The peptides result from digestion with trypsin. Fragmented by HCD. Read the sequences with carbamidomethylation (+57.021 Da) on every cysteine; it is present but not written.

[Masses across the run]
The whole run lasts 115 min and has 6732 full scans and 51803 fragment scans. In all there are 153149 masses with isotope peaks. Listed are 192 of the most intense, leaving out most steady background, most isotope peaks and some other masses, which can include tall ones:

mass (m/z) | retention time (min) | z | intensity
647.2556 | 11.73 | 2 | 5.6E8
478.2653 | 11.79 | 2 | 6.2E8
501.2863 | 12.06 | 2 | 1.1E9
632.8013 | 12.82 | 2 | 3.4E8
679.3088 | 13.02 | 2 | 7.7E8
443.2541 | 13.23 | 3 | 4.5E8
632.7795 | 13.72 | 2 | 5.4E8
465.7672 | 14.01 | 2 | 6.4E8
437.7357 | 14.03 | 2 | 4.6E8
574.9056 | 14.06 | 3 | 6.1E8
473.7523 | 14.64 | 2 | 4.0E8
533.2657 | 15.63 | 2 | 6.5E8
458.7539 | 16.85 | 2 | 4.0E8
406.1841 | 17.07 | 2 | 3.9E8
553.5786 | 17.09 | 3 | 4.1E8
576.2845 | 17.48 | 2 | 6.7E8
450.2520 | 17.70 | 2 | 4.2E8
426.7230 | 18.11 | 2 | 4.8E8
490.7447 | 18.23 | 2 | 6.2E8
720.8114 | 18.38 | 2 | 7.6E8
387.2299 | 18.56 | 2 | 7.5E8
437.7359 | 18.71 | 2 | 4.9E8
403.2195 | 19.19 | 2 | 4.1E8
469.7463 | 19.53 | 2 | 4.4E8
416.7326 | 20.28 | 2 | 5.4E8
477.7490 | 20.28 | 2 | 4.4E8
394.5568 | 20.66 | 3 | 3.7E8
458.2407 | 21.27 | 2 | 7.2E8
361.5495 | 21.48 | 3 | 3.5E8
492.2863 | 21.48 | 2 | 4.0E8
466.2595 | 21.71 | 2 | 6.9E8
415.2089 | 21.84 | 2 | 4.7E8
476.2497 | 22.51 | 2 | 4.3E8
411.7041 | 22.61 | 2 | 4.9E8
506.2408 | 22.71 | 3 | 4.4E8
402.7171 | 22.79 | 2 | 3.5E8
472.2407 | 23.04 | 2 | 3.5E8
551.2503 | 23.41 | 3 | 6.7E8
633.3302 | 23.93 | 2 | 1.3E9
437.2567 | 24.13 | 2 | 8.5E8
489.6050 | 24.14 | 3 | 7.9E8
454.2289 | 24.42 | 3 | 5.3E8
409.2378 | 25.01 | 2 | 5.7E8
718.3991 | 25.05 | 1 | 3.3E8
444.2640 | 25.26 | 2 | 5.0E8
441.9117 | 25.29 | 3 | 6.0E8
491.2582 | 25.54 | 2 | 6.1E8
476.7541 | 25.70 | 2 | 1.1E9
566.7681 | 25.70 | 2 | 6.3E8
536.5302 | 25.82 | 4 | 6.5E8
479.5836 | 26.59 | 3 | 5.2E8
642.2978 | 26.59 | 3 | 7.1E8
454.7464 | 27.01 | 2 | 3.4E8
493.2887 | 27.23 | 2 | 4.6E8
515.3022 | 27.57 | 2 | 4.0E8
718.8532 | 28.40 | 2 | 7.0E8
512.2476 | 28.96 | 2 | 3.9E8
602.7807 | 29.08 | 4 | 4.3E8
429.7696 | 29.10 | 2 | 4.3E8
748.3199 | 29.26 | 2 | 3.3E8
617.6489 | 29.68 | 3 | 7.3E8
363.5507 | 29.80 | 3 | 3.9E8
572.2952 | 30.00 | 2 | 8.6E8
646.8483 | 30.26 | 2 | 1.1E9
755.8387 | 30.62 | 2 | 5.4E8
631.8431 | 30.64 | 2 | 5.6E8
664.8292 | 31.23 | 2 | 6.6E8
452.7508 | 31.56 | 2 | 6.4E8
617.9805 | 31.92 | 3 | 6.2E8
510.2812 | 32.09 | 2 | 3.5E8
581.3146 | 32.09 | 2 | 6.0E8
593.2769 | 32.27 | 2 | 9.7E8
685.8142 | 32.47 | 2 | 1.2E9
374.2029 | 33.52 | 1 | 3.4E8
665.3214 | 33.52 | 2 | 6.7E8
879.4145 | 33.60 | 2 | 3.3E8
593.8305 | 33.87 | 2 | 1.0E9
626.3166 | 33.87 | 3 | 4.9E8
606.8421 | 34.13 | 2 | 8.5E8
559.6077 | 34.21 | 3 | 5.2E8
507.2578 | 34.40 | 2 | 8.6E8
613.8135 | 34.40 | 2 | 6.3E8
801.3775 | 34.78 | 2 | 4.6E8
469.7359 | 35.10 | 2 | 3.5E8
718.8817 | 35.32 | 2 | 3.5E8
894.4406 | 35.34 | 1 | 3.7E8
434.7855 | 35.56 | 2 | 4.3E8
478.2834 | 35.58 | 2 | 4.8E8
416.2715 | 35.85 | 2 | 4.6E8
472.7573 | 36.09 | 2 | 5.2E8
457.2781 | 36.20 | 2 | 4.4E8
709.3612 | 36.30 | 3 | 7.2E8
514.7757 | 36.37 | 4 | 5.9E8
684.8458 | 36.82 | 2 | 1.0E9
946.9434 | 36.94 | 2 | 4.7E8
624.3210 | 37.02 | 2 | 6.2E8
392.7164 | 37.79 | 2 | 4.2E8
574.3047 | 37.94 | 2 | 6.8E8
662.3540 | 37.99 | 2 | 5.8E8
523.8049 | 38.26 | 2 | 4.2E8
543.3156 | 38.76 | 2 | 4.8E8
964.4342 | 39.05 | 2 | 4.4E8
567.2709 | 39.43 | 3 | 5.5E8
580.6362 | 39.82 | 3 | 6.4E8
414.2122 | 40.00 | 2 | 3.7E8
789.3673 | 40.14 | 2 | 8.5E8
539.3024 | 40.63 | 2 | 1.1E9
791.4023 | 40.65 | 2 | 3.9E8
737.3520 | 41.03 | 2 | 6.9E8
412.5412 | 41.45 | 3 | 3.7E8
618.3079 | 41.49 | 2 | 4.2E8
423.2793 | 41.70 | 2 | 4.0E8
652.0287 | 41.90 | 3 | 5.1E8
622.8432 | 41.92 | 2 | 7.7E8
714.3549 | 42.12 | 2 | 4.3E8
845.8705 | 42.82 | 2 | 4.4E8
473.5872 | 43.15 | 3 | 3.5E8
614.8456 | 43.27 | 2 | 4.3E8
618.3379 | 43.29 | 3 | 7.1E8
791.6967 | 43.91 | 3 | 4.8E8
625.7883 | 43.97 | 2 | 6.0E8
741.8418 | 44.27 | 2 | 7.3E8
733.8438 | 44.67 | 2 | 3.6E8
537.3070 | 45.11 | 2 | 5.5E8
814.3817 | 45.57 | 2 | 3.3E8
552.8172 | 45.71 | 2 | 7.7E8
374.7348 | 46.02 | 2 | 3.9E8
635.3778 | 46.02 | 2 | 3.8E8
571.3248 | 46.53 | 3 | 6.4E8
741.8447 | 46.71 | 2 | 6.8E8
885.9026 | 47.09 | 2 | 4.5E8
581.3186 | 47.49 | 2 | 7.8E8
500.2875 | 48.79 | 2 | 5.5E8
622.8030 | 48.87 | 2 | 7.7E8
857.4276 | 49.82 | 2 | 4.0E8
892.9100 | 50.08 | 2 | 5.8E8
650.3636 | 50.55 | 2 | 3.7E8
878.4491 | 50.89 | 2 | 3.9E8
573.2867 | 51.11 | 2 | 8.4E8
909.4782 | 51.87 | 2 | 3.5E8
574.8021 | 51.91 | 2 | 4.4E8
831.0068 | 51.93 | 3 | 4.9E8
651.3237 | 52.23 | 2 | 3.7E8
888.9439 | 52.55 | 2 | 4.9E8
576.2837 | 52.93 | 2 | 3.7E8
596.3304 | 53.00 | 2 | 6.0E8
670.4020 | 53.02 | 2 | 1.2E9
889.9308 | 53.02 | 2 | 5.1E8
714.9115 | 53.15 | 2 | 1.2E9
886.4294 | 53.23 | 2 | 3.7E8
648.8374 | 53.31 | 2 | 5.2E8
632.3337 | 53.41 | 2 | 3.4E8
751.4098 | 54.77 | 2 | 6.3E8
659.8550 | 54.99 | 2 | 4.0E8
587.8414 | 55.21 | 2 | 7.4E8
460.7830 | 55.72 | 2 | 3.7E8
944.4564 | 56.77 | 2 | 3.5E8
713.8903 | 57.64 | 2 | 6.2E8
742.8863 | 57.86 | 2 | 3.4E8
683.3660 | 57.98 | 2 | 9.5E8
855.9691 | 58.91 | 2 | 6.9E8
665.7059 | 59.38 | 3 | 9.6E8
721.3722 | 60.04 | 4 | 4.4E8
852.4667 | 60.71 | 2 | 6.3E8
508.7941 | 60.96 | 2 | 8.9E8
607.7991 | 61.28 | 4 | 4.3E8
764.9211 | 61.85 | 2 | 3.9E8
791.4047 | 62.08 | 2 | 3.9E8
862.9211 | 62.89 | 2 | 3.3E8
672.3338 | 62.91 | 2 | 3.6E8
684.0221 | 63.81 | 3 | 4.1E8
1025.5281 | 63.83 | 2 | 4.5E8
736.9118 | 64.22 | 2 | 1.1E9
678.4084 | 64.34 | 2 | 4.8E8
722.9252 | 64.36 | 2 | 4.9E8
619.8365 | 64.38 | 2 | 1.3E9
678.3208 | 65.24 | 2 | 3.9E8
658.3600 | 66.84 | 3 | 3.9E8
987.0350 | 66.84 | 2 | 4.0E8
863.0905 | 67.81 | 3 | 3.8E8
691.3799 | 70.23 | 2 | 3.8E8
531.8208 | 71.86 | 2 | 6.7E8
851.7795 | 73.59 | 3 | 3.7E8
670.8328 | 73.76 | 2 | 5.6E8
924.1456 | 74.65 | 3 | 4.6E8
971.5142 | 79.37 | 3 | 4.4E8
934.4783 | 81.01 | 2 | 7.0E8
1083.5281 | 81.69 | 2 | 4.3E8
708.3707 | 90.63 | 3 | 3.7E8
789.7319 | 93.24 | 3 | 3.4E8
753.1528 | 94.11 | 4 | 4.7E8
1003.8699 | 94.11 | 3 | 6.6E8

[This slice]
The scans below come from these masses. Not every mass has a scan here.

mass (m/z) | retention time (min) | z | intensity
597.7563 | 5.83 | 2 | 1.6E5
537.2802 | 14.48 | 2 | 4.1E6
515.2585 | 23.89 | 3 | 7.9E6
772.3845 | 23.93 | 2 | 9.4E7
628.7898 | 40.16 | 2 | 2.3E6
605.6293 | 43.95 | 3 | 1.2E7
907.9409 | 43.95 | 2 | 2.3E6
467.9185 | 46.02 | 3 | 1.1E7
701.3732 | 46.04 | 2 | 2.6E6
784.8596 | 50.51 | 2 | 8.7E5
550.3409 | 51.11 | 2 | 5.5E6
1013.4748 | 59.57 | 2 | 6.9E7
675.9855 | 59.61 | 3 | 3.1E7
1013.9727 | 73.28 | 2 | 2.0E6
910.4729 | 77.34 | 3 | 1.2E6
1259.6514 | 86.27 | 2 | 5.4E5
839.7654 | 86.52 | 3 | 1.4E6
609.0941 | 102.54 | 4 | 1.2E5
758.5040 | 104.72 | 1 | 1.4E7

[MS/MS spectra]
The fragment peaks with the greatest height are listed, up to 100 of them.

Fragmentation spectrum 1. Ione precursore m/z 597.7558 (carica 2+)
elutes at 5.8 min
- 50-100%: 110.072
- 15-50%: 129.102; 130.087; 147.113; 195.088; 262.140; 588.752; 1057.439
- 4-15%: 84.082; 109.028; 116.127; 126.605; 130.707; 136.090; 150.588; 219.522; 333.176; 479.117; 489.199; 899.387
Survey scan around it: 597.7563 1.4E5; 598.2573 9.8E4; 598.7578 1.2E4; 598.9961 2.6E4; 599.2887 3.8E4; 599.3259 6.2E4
Best match: HGTSSSSSMADK (secure)
Peaks accounted for: 84.082 imm(K-NH3), 110.072 imm(H), 129.102 y1-H2O, 130.087 y1-NH3, 147.113 y1, 195.088 b2, 262.140 y2, 333.176 y3, 588.752 prec-H2O^2, 899.387 y9, 1057.439 y11

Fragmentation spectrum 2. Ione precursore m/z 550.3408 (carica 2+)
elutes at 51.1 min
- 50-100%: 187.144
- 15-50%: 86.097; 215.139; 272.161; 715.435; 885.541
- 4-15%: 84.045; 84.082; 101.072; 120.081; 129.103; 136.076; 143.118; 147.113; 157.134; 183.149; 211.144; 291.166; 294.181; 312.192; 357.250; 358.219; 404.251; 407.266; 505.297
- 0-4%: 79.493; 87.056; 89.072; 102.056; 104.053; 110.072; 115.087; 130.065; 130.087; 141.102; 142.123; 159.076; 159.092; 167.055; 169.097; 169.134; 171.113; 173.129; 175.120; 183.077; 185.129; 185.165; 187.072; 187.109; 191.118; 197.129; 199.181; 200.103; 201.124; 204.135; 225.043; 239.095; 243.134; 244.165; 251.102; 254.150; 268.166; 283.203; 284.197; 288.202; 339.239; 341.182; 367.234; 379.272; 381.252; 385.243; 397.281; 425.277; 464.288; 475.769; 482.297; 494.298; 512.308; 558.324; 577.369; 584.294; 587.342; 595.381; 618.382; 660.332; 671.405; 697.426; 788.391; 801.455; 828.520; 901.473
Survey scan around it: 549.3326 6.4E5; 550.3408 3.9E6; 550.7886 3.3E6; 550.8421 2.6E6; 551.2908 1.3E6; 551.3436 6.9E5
Best match: TLGLPLTISGK (secure)
Peaks accounted for: 84.082 imm(K-NH3), 86.097 imm(L/I), 129.103 y1-H2O, 130.087 y1-NH3, 143.118 internal-LG-CO, 147.113 y1, 171.113 internal-LG, 173.129 internal-IS-CO, 183.149 internal-LP-CO, 187.109 y2-NH3, 187.144 a2, 197.129 b2-H2O, 201.124 internal-IS, 204.135 y2, 211.144 internal-LP, 215.139 b2, 244.165 a3, 254.150 b3-H2O, 268.166 internal-GLP, 272.161 b3, 284.197 internal-LGL, 291.166 y3, 294.181 internal-PLT-H2O, 312.192 internal-PLT, 357.250 a4, 358.219 y7^2, 367.234 b4-H2O, 381.252 internal-LGLP, 385.243 b4, 404.251 y4, 425.277 internal-LPLT, 464.288 b5-H2O, 482.297 b5, 505.297 y5, 512.308 internal-PLTIS, 577.369 b6-H2O, 595.381 b6, 618.382 y6, 697.426 y7-H2O, 715.435 y7, 828.520 y8, 885.541 y9

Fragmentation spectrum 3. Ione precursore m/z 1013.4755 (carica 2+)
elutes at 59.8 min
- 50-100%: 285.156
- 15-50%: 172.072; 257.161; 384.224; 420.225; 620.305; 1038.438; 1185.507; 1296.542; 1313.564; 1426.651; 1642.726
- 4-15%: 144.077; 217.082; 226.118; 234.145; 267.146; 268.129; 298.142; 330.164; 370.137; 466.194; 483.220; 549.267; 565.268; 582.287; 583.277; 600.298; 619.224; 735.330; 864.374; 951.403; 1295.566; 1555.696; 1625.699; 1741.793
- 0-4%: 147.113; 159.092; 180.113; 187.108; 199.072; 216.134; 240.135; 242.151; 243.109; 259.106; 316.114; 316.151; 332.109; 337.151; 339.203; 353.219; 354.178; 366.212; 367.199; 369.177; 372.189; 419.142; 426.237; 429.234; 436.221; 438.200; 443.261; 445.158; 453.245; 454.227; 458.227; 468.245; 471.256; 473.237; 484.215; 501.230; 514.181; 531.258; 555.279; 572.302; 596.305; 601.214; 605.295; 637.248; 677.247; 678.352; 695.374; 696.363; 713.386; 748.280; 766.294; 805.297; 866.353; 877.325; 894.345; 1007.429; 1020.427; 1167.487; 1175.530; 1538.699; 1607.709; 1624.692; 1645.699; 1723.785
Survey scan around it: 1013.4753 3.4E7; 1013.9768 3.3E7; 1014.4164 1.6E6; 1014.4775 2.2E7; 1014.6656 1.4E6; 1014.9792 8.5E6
Best match: NGLVSEIQFSSEDAEWSK (secure)
Peaks accounted for: 144.077 a2, 147.113 y1, 159.092 imm(W), 172.072 b2, 187.108 internal-VS, 199.072 internal-SE-H2O, 216.134 y2-H2O, 217.082 internal-SE, 234.145 y2, 242.151 internal-IQ, 257.161 a3, 267.146 b3-H2O, 268.129 b3-NH3, 285.156 b3, 298.142 internal-VSE-H2O, 316.114 internal-EDA, 316.151 internal-VSE, 330.164 internal-SEI, 332.109 internal-SED, 366.212 b4-H2O, 367.199 b4-NH3, 384.224 b4, 419.142 internal-SSED, 420.225 y3, 429.234 internal-LVSE, 443.261 a5, 445.158 internal-EDAE, 453.245 b5-H2O, 454.227 b5-NH3, 458.227 internal-SEIQ, 471.256 b5, 531.258 y4-H2O, 549.267 y4, 572.302 a6, 582.287 b6-H2O, 583.277 b6-NH3, 600.298 b6, 620.305 y5, 695.374 b7-H2O, 696.363 b7-NH3, 713.386 b7, 735.330 y6, 864.374 y7, 951.403 y8, 1020.427 y9-H2O, 1038.438 y9, 1167.487 y10-H2O, 1185.507 y10, 1295.566 y11-H2O, 1296.542 y11-NH3, 1313.564 y11, 1426.651 y12, 1555.696 y13, 1625.699 y14-NH3, 1642.726 y14, 1723.785 y15-H2O, 1741.793 y15

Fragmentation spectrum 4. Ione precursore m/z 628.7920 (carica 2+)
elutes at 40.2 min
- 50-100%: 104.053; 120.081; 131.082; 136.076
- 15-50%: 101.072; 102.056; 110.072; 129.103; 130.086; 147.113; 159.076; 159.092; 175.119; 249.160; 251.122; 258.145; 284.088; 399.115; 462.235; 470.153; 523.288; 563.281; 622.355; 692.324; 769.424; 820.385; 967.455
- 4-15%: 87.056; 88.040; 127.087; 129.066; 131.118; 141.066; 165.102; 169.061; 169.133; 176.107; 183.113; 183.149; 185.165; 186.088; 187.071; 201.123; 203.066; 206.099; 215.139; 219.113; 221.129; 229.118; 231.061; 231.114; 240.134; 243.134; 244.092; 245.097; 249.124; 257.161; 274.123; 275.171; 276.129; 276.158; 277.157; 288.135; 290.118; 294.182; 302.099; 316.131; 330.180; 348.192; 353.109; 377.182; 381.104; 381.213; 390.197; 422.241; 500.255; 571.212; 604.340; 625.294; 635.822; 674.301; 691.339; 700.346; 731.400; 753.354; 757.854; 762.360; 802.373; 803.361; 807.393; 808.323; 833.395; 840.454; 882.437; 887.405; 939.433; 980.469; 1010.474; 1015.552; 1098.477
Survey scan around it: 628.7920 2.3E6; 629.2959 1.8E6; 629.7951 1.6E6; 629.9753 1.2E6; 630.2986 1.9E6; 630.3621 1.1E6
Best match: EGDDAFVTFQK (secure)
Peaks accounted for: 88.040 imm(D), 101.072 imm(Q), 102.056 a1, 120.081 imm(F), 129.103 y1-H2O, 130.086 y1-NH3, 147.113 y1, 159.076 a2, 169.061 b2-H2O, 187.071 b2, 257.161 y2-H2O, 258.145 y2-NH3, 275.171 y2, 284.088 b3-H2O, 302.099 b3, 330.180 internal-FVT-H2O, 348.192 internal-FVT, 377.182 internal-TFQ, 399.115 b4-H2O, 422.241 y3, 470.153 b5-H2O, 523.288 y4, 604.340 y5-H2O, 622.355 y5, 769.424 y6, 840.454 y7

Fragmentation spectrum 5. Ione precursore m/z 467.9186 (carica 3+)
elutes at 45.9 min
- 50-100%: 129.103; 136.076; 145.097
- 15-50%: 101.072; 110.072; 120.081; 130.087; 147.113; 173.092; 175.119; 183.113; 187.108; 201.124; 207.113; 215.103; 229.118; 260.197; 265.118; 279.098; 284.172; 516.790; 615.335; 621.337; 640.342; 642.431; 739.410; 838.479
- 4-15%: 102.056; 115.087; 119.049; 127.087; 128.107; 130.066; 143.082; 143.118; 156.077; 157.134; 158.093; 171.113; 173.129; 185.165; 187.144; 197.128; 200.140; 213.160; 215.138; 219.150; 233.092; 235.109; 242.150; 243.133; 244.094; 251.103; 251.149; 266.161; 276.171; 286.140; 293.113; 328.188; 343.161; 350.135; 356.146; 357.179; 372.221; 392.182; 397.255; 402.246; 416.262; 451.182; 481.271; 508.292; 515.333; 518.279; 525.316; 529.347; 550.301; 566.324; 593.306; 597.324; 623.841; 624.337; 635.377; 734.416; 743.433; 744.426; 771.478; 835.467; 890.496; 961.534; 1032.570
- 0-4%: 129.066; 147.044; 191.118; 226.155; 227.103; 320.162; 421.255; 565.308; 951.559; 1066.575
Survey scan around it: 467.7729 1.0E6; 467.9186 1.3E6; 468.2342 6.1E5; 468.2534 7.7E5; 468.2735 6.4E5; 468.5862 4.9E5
Best match: TAYDLVVDQIHK (secure)
Peaks accounted for: 101.072 imm(Q), 110.072 imm(H), 129.103 y1-H2O, 130.087 y1-NH3, 136.076 imm(Y), 145.097 a2, 147.113 y1, 173.092 b2, 266.161 y2-H2O, 284.172 y2, 328.188 internal-DLV, 343.161 internal-VDQ, 350.135 internal-AYD, 357.179 internal-DQI, 392.182 internal-YDL, 397.255 y3, 451.182 b4, 508.292 y4-NH3, 525.316 y4, 615.335 y10^2, 640.342 y5, 739.410 y6, 838.479 y7, 951.559 y8

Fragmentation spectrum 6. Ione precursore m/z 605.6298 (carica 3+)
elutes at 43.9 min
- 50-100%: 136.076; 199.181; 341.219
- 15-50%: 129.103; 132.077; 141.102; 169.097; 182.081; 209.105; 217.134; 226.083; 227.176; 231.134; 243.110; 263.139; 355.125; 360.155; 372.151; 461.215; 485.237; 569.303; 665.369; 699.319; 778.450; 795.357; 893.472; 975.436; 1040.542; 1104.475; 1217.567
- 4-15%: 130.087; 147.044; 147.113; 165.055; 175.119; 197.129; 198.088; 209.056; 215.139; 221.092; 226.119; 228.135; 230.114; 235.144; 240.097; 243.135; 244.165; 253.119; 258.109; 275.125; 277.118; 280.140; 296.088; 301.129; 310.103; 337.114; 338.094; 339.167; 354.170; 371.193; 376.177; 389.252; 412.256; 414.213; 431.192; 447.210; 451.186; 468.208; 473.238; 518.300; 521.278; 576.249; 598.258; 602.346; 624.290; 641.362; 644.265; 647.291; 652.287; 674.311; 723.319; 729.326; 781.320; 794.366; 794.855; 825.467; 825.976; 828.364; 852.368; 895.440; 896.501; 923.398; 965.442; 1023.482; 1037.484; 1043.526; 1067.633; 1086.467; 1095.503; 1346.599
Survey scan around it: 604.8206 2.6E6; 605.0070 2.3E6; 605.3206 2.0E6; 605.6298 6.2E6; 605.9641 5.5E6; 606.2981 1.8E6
Best match: LLNQELEFETHHAAY (secure)
Peaks accounted for: 136.076 imm(Y), 182.081 y1, 199.181 a2, 227.176 b2, 253.119 y2, 280.140 internal-HAA, 341.219 b3, 371.193 internal-QEL, 372.151 internal-NQE, 447.210 internal-THHA, 461.215 y4, 485.237 internal-LNQE, 699.319 y6, 729.326 y12-NH3^2, 794.855 y13^2, 795.357 y13^2 13C, 828.364 y7, 975.436 y8, 1086.467 y9-H2O, 1104.475 y9, 1217.567 y10, 1346.599 y11

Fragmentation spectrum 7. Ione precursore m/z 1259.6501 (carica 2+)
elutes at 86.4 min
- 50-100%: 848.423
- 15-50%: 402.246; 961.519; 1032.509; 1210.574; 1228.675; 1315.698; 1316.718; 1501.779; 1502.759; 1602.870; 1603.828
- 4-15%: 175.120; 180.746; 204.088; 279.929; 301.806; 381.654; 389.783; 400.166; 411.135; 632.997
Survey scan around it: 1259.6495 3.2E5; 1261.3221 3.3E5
Best match: VSLCGLDGLTWSPVAIPSFDNIR via the M+1 peak (probable)
Peaks accounted for: 175.120 y1, 402.246 y3, 848.423 y7, 961.519 y8, 1228.675 y11, 1315.698 y12, 1501.779 y13

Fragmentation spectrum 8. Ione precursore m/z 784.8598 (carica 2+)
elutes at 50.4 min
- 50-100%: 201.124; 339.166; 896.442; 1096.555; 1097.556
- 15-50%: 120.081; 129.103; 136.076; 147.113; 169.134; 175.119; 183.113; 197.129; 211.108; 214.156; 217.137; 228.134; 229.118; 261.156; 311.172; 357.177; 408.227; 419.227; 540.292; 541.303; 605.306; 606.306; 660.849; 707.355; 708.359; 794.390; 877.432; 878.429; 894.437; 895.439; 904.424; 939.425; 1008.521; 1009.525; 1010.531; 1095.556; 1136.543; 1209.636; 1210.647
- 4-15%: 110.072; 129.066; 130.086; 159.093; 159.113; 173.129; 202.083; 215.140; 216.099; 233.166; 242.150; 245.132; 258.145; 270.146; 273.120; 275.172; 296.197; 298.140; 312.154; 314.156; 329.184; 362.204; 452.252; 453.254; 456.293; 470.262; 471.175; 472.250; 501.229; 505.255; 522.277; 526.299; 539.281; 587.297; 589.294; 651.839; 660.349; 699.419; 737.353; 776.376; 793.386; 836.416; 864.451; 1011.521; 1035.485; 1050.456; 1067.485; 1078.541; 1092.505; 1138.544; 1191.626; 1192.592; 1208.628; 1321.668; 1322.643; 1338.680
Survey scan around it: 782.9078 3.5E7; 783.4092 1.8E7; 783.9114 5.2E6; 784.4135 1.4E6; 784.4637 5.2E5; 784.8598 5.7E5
Best match: unidentified

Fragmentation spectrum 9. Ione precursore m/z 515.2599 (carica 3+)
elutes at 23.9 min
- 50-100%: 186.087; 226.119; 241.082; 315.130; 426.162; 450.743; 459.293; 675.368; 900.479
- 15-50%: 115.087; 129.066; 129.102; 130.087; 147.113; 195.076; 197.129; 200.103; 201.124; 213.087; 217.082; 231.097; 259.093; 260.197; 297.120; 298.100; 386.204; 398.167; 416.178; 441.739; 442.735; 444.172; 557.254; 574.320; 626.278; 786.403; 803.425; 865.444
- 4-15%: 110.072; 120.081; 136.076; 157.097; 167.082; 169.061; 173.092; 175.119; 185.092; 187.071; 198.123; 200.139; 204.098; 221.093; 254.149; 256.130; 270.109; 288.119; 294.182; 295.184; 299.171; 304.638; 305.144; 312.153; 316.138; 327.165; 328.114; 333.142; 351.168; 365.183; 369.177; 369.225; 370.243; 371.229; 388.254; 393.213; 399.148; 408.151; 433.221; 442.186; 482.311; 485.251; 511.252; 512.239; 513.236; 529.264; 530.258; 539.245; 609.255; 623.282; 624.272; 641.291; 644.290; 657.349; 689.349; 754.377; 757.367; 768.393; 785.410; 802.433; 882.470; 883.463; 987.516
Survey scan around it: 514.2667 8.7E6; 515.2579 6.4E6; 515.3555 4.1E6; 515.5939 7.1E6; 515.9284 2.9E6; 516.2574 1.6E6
Best match: EEGQISPQTDAQLK (secure)
Peaks accounted for: 129.102 y1-H2O, 130.087 y1-NH3, 147.113 y1, 157.097 internal-SP-CO, 167.082 internal-SP-H2O, 169.061 internal-EG-H2O, 185.092 internal-SP, 186.087 internal-GQ, 187.071 internal-EG, 198.123 internal-PQ-CO, 200.103 internal-AQ, 201.124 internal-IS, 217.082 internal-TD, 226.119 internal-PQ, 231.097 a2, 241.082 b2-H2O, 259.093 b2, 260.197 y2, 288.119 a3, 297.120 internal-EGQ-H2O, 298.100 b3-H2O, 299.171 internal-GQI, 315.130 internal-EGQ, 327.165 internal-PQT, 370.243 y3-H2O, 371.229 y3-NH3, 386.204 internal-GQIS, 388.254 y3, 393.213 y7-H2O^2, 416.178 a4, 426.162 b4-H2O, 441.739 y8-H2O^2, 444.172 b4, 450.743 y8^2, 459.293 y4, 485.251 y9-H2O^2, 529.264 a5, 539.245 b5-H2O, 557.254 b5, 574.320 y5, 626.278 b6-H2O, 641.291 internal-PQTDAQ, 644.290 b6, 675.368 y6, 785.410 y7-H2O, 786.403 y7-NH3, 803.425 y7, 882.470 y8-H2O, 900.479 y8, 987.516 y9

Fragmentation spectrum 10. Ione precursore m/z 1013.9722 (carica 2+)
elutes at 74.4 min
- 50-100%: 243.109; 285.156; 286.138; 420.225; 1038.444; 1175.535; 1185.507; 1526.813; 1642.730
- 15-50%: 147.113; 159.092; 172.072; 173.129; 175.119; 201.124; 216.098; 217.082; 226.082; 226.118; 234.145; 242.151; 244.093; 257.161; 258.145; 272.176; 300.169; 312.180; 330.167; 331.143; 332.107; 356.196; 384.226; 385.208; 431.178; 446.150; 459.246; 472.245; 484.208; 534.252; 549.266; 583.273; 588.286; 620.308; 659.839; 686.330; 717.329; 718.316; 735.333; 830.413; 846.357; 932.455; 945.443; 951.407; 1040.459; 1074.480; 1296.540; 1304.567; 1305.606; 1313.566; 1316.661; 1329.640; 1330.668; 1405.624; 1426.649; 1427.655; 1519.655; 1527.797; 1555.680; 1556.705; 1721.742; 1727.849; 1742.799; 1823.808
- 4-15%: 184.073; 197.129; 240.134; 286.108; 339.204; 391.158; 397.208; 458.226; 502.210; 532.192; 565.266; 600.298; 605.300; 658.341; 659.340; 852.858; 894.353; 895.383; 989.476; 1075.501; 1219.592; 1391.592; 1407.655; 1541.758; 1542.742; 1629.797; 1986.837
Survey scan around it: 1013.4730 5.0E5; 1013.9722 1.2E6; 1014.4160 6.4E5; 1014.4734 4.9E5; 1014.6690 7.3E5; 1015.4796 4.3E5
Best match: NGLVSEIQFSSEDAEWSK via the M+1 peak (favoured)
Peaks accounted for: 147.113 y1, 159.092 imm(W), 172.072 b2, 234.145 y2, 257.161 a3, 285.156 b3, 330.167 internal-SEI, 332.107 internal-SED, 384.226 b4, 420.225 y3, 458.226 internal-SEIQ, 549.266 y4, 583.273 b6-NH3, 600.298 b6, 620.308 y5, 717.329 y6-H2O, 735.333 y6, 846.357 y7-H2O, 951.407 y8, 1038.444 y9, 1185.507 y10, 1296.540 y11-NH3, 1313.566 y11, 1426.649 y12, 1427.655 y12 13C, 1555.680 y13, 1642.730 y14

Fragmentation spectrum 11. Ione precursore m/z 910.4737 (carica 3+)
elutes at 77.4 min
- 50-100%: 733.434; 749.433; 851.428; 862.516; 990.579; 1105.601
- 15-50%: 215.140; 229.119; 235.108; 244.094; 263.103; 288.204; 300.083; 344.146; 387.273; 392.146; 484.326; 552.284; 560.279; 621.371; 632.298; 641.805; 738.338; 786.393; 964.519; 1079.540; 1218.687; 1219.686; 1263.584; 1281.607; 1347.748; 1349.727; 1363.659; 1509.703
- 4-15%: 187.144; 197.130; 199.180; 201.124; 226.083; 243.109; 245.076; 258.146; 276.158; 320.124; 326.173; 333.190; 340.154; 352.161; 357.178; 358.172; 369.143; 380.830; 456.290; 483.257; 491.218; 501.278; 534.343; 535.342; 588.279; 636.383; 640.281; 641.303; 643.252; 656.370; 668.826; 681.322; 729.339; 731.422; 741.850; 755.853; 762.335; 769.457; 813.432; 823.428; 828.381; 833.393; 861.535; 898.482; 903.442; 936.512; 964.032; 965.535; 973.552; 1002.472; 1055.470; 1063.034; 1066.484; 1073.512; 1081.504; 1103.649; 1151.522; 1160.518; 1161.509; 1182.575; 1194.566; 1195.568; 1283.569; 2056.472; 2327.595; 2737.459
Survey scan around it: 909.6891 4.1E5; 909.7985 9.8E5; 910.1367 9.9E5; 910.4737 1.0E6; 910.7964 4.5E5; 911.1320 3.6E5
Best match: none found

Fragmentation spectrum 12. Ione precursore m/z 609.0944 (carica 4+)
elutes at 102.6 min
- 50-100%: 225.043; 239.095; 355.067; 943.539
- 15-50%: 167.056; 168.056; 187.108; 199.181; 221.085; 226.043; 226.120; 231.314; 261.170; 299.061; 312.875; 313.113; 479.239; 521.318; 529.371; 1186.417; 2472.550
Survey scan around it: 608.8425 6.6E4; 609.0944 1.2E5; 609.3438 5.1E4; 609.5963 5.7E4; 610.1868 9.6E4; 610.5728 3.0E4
Best match: ILSPQALGYVANYVADVEGLVIK via the M+1 peak (uncertain)
Peaks accounted for: 199.181 a2, 521.318 b5-H2O, 529.371 y5, 943.539 b9

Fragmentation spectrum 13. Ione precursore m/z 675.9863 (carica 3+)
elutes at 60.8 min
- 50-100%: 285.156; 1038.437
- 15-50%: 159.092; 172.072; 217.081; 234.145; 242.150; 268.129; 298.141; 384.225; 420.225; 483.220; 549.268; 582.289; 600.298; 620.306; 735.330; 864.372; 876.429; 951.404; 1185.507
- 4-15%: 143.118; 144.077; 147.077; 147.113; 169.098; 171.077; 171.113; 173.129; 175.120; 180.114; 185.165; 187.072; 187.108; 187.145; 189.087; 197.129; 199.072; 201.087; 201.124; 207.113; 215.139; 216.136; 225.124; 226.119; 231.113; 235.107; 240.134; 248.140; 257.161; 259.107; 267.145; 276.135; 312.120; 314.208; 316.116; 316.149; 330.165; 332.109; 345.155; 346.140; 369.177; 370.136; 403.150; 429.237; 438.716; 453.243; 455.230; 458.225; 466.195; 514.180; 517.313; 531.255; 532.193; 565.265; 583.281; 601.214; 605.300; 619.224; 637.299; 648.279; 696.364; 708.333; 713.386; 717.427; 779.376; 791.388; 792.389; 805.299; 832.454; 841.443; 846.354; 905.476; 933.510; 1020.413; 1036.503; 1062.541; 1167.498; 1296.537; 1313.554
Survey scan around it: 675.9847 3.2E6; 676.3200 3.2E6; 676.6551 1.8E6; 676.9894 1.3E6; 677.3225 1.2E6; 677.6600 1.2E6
The same neutral mass as scan 3, in a different charge state. The peaks in common include that scan's y4, y5, y6, y7, y8, y9, y10 and y11.
Best match: NGLVSEIQFSSEDAEWSK (secure)
Peaks accounted for: 143.118 internal-GL-CO, 144.077 a2, 147.113 y1, 159.092 imm(W), 169.098 internal-VS-H2O, 171.113 internal-GL, 172.072 b2, 187.072 internal-DA, 187.108 internal-VS, 189.087 internal-SE-CO, 199.072 internal-SE-H2O, 201.087 internal-AE, 207.113 internal-FS-CO, 216.136 y2-H2O, 217.081 internal-SE, 234.145 y2, 235.107 internal-FS, 242.150 internal-IQ, 248.140 internal-QF-CO, 257.161 a3, 267.145 b3-H2O, 268.129 b3-NH3, 276.135 internal-QF, 285.156 b3, 298.141 internal-VSE-H2O, 316.116 internal-EDA, 316.149 internal-VSE, 330.165 internal-SEI, 332.109 internal-SED, 384.225 b4, 420.225 y3, 429.237 internal-LVSE, 453.243 b5-H2O, 458.225 internal-SEIQ, 531.255 y4-H2O, 549.268 y4, 582.289 b6-H2O, 600.298 b6, 620.306 y5, 648.279 y11-H2O^2, 696.364 b7-NH3, 713.386 b7, 735.330 y6, 841.443 b8, 864.372 y7, 951.404 y8, 1038.437 y9, 1167.498 y10-H2O, 1185.507 y10, 1296.537 y11-NH3, 1313.554 y11

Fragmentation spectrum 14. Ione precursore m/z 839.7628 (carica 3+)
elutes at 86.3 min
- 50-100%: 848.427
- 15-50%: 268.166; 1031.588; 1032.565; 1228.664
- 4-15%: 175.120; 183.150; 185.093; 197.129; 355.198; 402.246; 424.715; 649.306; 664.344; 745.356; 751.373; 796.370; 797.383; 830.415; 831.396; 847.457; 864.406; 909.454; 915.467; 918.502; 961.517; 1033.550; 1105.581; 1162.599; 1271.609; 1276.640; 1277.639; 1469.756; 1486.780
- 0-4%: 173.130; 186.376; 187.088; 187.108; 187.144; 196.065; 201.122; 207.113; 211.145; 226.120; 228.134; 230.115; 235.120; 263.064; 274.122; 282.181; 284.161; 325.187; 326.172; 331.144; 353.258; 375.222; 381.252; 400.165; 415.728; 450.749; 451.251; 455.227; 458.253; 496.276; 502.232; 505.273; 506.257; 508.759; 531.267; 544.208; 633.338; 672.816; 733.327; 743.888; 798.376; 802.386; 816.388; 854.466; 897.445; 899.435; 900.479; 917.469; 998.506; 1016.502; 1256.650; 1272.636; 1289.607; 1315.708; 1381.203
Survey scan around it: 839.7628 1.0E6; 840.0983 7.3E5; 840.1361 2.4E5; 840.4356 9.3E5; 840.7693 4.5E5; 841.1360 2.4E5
Best match: VSLCGLDGLTWSPVAIPSFDNIR (probable)
Peaks accounted for: 173.130 internal-SL-CO, 175.120 y1, 183.150 internal-IP-CO, 185.093 internal-SP, 187.108 b2, 197.129 internal-PV, 201.122 internal-SL, 211.145 internal-IP, 228.134 internal-NI, 268.166 internal-PVA, 274.122 internal-LC, 282.181 b3-H2O, 284.161 internal-SPV, 331.144 internal-LCG, 355.198 internal-SPVA, 381.252 internal-PVAI, 402.246 y3, 424.715 y7^2, 664.344 y5, 745.356 b7, 751.373 y6, 802.386 b8, 830.415 y7-H2O, 831.396 y7-NH3, 848.427 y7, 897.445 b9-H2O, 915.467 b9, 961.517 y8, 998.506 b10-H2O, 1016.502 b10, 1032.565 y9, 1228.664 y11, 1271.609 b12-H2O, 1289.607 b12, 1315.708 y12

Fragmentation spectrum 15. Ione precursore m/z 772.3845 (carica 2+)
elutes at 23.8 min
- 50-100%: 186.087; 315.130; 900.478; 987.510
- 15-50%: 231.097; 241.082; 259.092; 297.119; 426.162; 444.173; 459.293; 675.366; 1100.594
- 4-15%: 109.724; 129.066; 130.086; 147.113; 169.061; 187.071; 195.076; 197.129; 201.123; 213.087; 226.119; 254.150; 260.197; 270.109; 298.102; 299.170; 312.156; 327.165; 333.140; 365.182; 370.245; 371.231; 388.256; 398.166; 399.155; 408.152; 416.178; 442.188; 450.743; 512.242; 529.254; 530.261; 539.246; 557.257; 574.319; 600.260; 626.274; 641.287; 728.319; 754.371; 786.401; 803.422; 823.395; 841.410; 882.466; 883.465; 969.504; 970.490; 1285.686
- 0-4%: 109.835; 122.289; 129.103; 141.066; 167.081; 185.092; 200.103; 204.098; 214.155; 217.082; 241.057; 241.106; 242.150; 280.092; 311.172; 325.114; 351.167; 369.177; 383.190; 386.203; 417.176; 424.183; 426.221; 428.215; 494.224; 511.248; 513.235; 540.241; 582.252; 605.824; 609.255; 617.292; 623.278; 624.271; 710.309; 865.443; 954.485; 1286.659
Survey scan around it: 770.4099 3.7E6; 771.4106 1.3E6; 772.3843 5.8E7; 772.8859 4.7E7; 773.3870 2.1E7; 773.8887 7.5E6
The same neutral mass as scan 9, in a different charge state and at about the same time. The peaks in common include that scan's y3, y4, y5, y6, y7, y8, y8^2 and y9.
Best match: EEGQISPQTDAQLK (secure)
Peaks accounted for: 129.103 y1-H2O, 130.086 y1-NH3, 147.113 y1, 167.081 internal-SP-H2O, 169.061 internal-EG-H2O, 185.092 internal-SP, 186.087 internal-GQ, 187.071 internal-EG, 200.103 internal-AQ, 201.123 internal-IS, 214.155 internal-QI-CO, 217.082 internal-TD, 226.119 internal-PQ, 231.097 a2, 241.082 b2-H2O, 242.150 internal-QI, 259.092 b2, 260.197 y2, 297.119 internal-EGQ-H2O, 298.102 b3-H2O, 299.170 internal-GQI, 315.130 internal-EGQ, 327.165 internal-PQT, 370.245 y3-H2O, 371.231 y3-NH3, 386.203 internal-GQIS, 388.256 y3, 416.178 a4, 426.162 b4-H2O, 428.215 internal-EGQI, 444.173 b4, 450.743 y8^2, 459.293 y4, 539.246 b5-H2O, 557.257 b5, 574.319 y5, 605.824 y11-H2O^2, 626.274 b6-H2O, 641.287 internal-PQTDAQ, 675.366 y6, 786.401 y7-NH3, 803.422 y7, 882.466 y8-H2O, 883.465 y8-H2O 13C, 900.478 y8, 969.504 y9-H2O, 970.490 y9-NH3, 987.510 y9, 1100.594 y10, 1285.686 y12

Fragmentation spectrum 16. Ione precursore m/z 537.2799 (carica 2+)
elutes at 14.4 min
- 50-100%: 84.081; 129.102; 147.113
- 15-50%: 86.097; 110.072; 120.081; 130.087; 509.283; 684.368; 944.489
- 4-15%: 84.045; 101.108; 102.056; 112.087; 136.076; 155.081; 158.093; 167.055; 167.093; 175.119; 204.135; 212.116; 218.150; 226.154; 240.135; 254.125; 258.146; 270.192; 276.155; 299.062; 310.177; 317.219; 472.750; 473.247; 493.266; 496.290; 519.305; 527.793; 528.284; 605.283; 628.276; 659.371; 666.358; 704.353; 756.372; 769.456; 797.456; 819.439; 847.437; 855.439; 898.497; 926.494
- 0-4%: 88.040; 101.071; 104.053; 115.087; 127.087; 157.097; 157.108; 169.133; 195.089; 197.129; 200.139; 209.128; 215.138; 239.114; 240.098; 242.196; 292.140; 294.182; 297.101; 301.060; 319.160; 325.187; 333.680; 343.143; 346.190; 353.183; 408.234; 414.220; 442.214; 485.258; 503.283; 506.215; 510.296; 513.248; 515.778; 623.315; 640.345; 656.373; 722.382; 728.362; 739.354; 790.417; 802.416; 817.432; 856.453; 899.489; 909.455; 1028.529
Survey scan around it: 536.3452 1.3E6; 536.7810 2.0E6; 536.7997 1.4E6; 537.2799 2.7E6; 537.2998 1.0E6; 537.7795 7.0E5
Best match: QQIVVCNGR (probable)
Peaks accounted for: 84.045 imm(Q-NH3), 86.097 imm(L/I), 101.071 a1, 112.087 imm(R-NH3), 157.108 y1-H2O, 158.093 y1-NH3, 175.119 y1, 239.114 b2-H2O, 240.098 b2-NH3, 346.190 y3, 353.183 b3-NH3, 473.247 y8^2, 506.215 y4, 528.284 prec-H2O^2, 605.283 y5, 704.353 y6, 817.432 y7

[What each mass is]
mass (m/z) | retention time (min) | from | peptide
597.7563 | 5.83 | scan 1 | HGTSSSSSMADK
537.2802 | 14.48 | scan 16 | QQIVVCNGR
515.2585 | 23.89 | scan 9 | EEGQISPQTDAQLK
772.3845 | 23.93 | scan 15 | EEGQISPQTDAQLK
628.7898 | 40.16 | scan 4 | EGDDAFVTFQK
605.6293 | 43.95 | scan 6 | LLNQELEFETHHAAY
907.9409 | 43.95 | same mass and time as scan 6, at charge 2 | LLNQELEFETHHAAY
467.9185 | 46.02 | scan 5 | TAYDLVVDQIHK
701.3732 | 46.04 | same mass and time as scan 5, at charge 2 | TAYDLVVDQIHK
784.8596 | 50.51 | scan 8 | unknown
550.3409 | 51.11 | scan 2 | TLGLPLTISGK
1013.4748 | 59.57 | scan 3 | NGLVSEIQFSSEDAEWSK
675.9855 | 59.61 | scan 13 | NGLVSEIQFSSEDAEWSK
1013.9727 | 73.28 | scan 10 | NGLVSEIQFSSEDAEWSK via the M+1 peak (uncertain)
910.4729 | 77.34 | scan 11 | unknown
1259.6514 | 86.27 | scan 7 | VSLCGLDGLTWSPVAIPSFDNIR via the M+1 peak
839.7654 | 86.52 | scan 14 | VSLCGLDGLTWSPVAIPSFDNIR
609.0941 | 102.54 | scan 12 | ILSPQALGYVANYVADVEGLVIK via the M+1 peak (uncertain)
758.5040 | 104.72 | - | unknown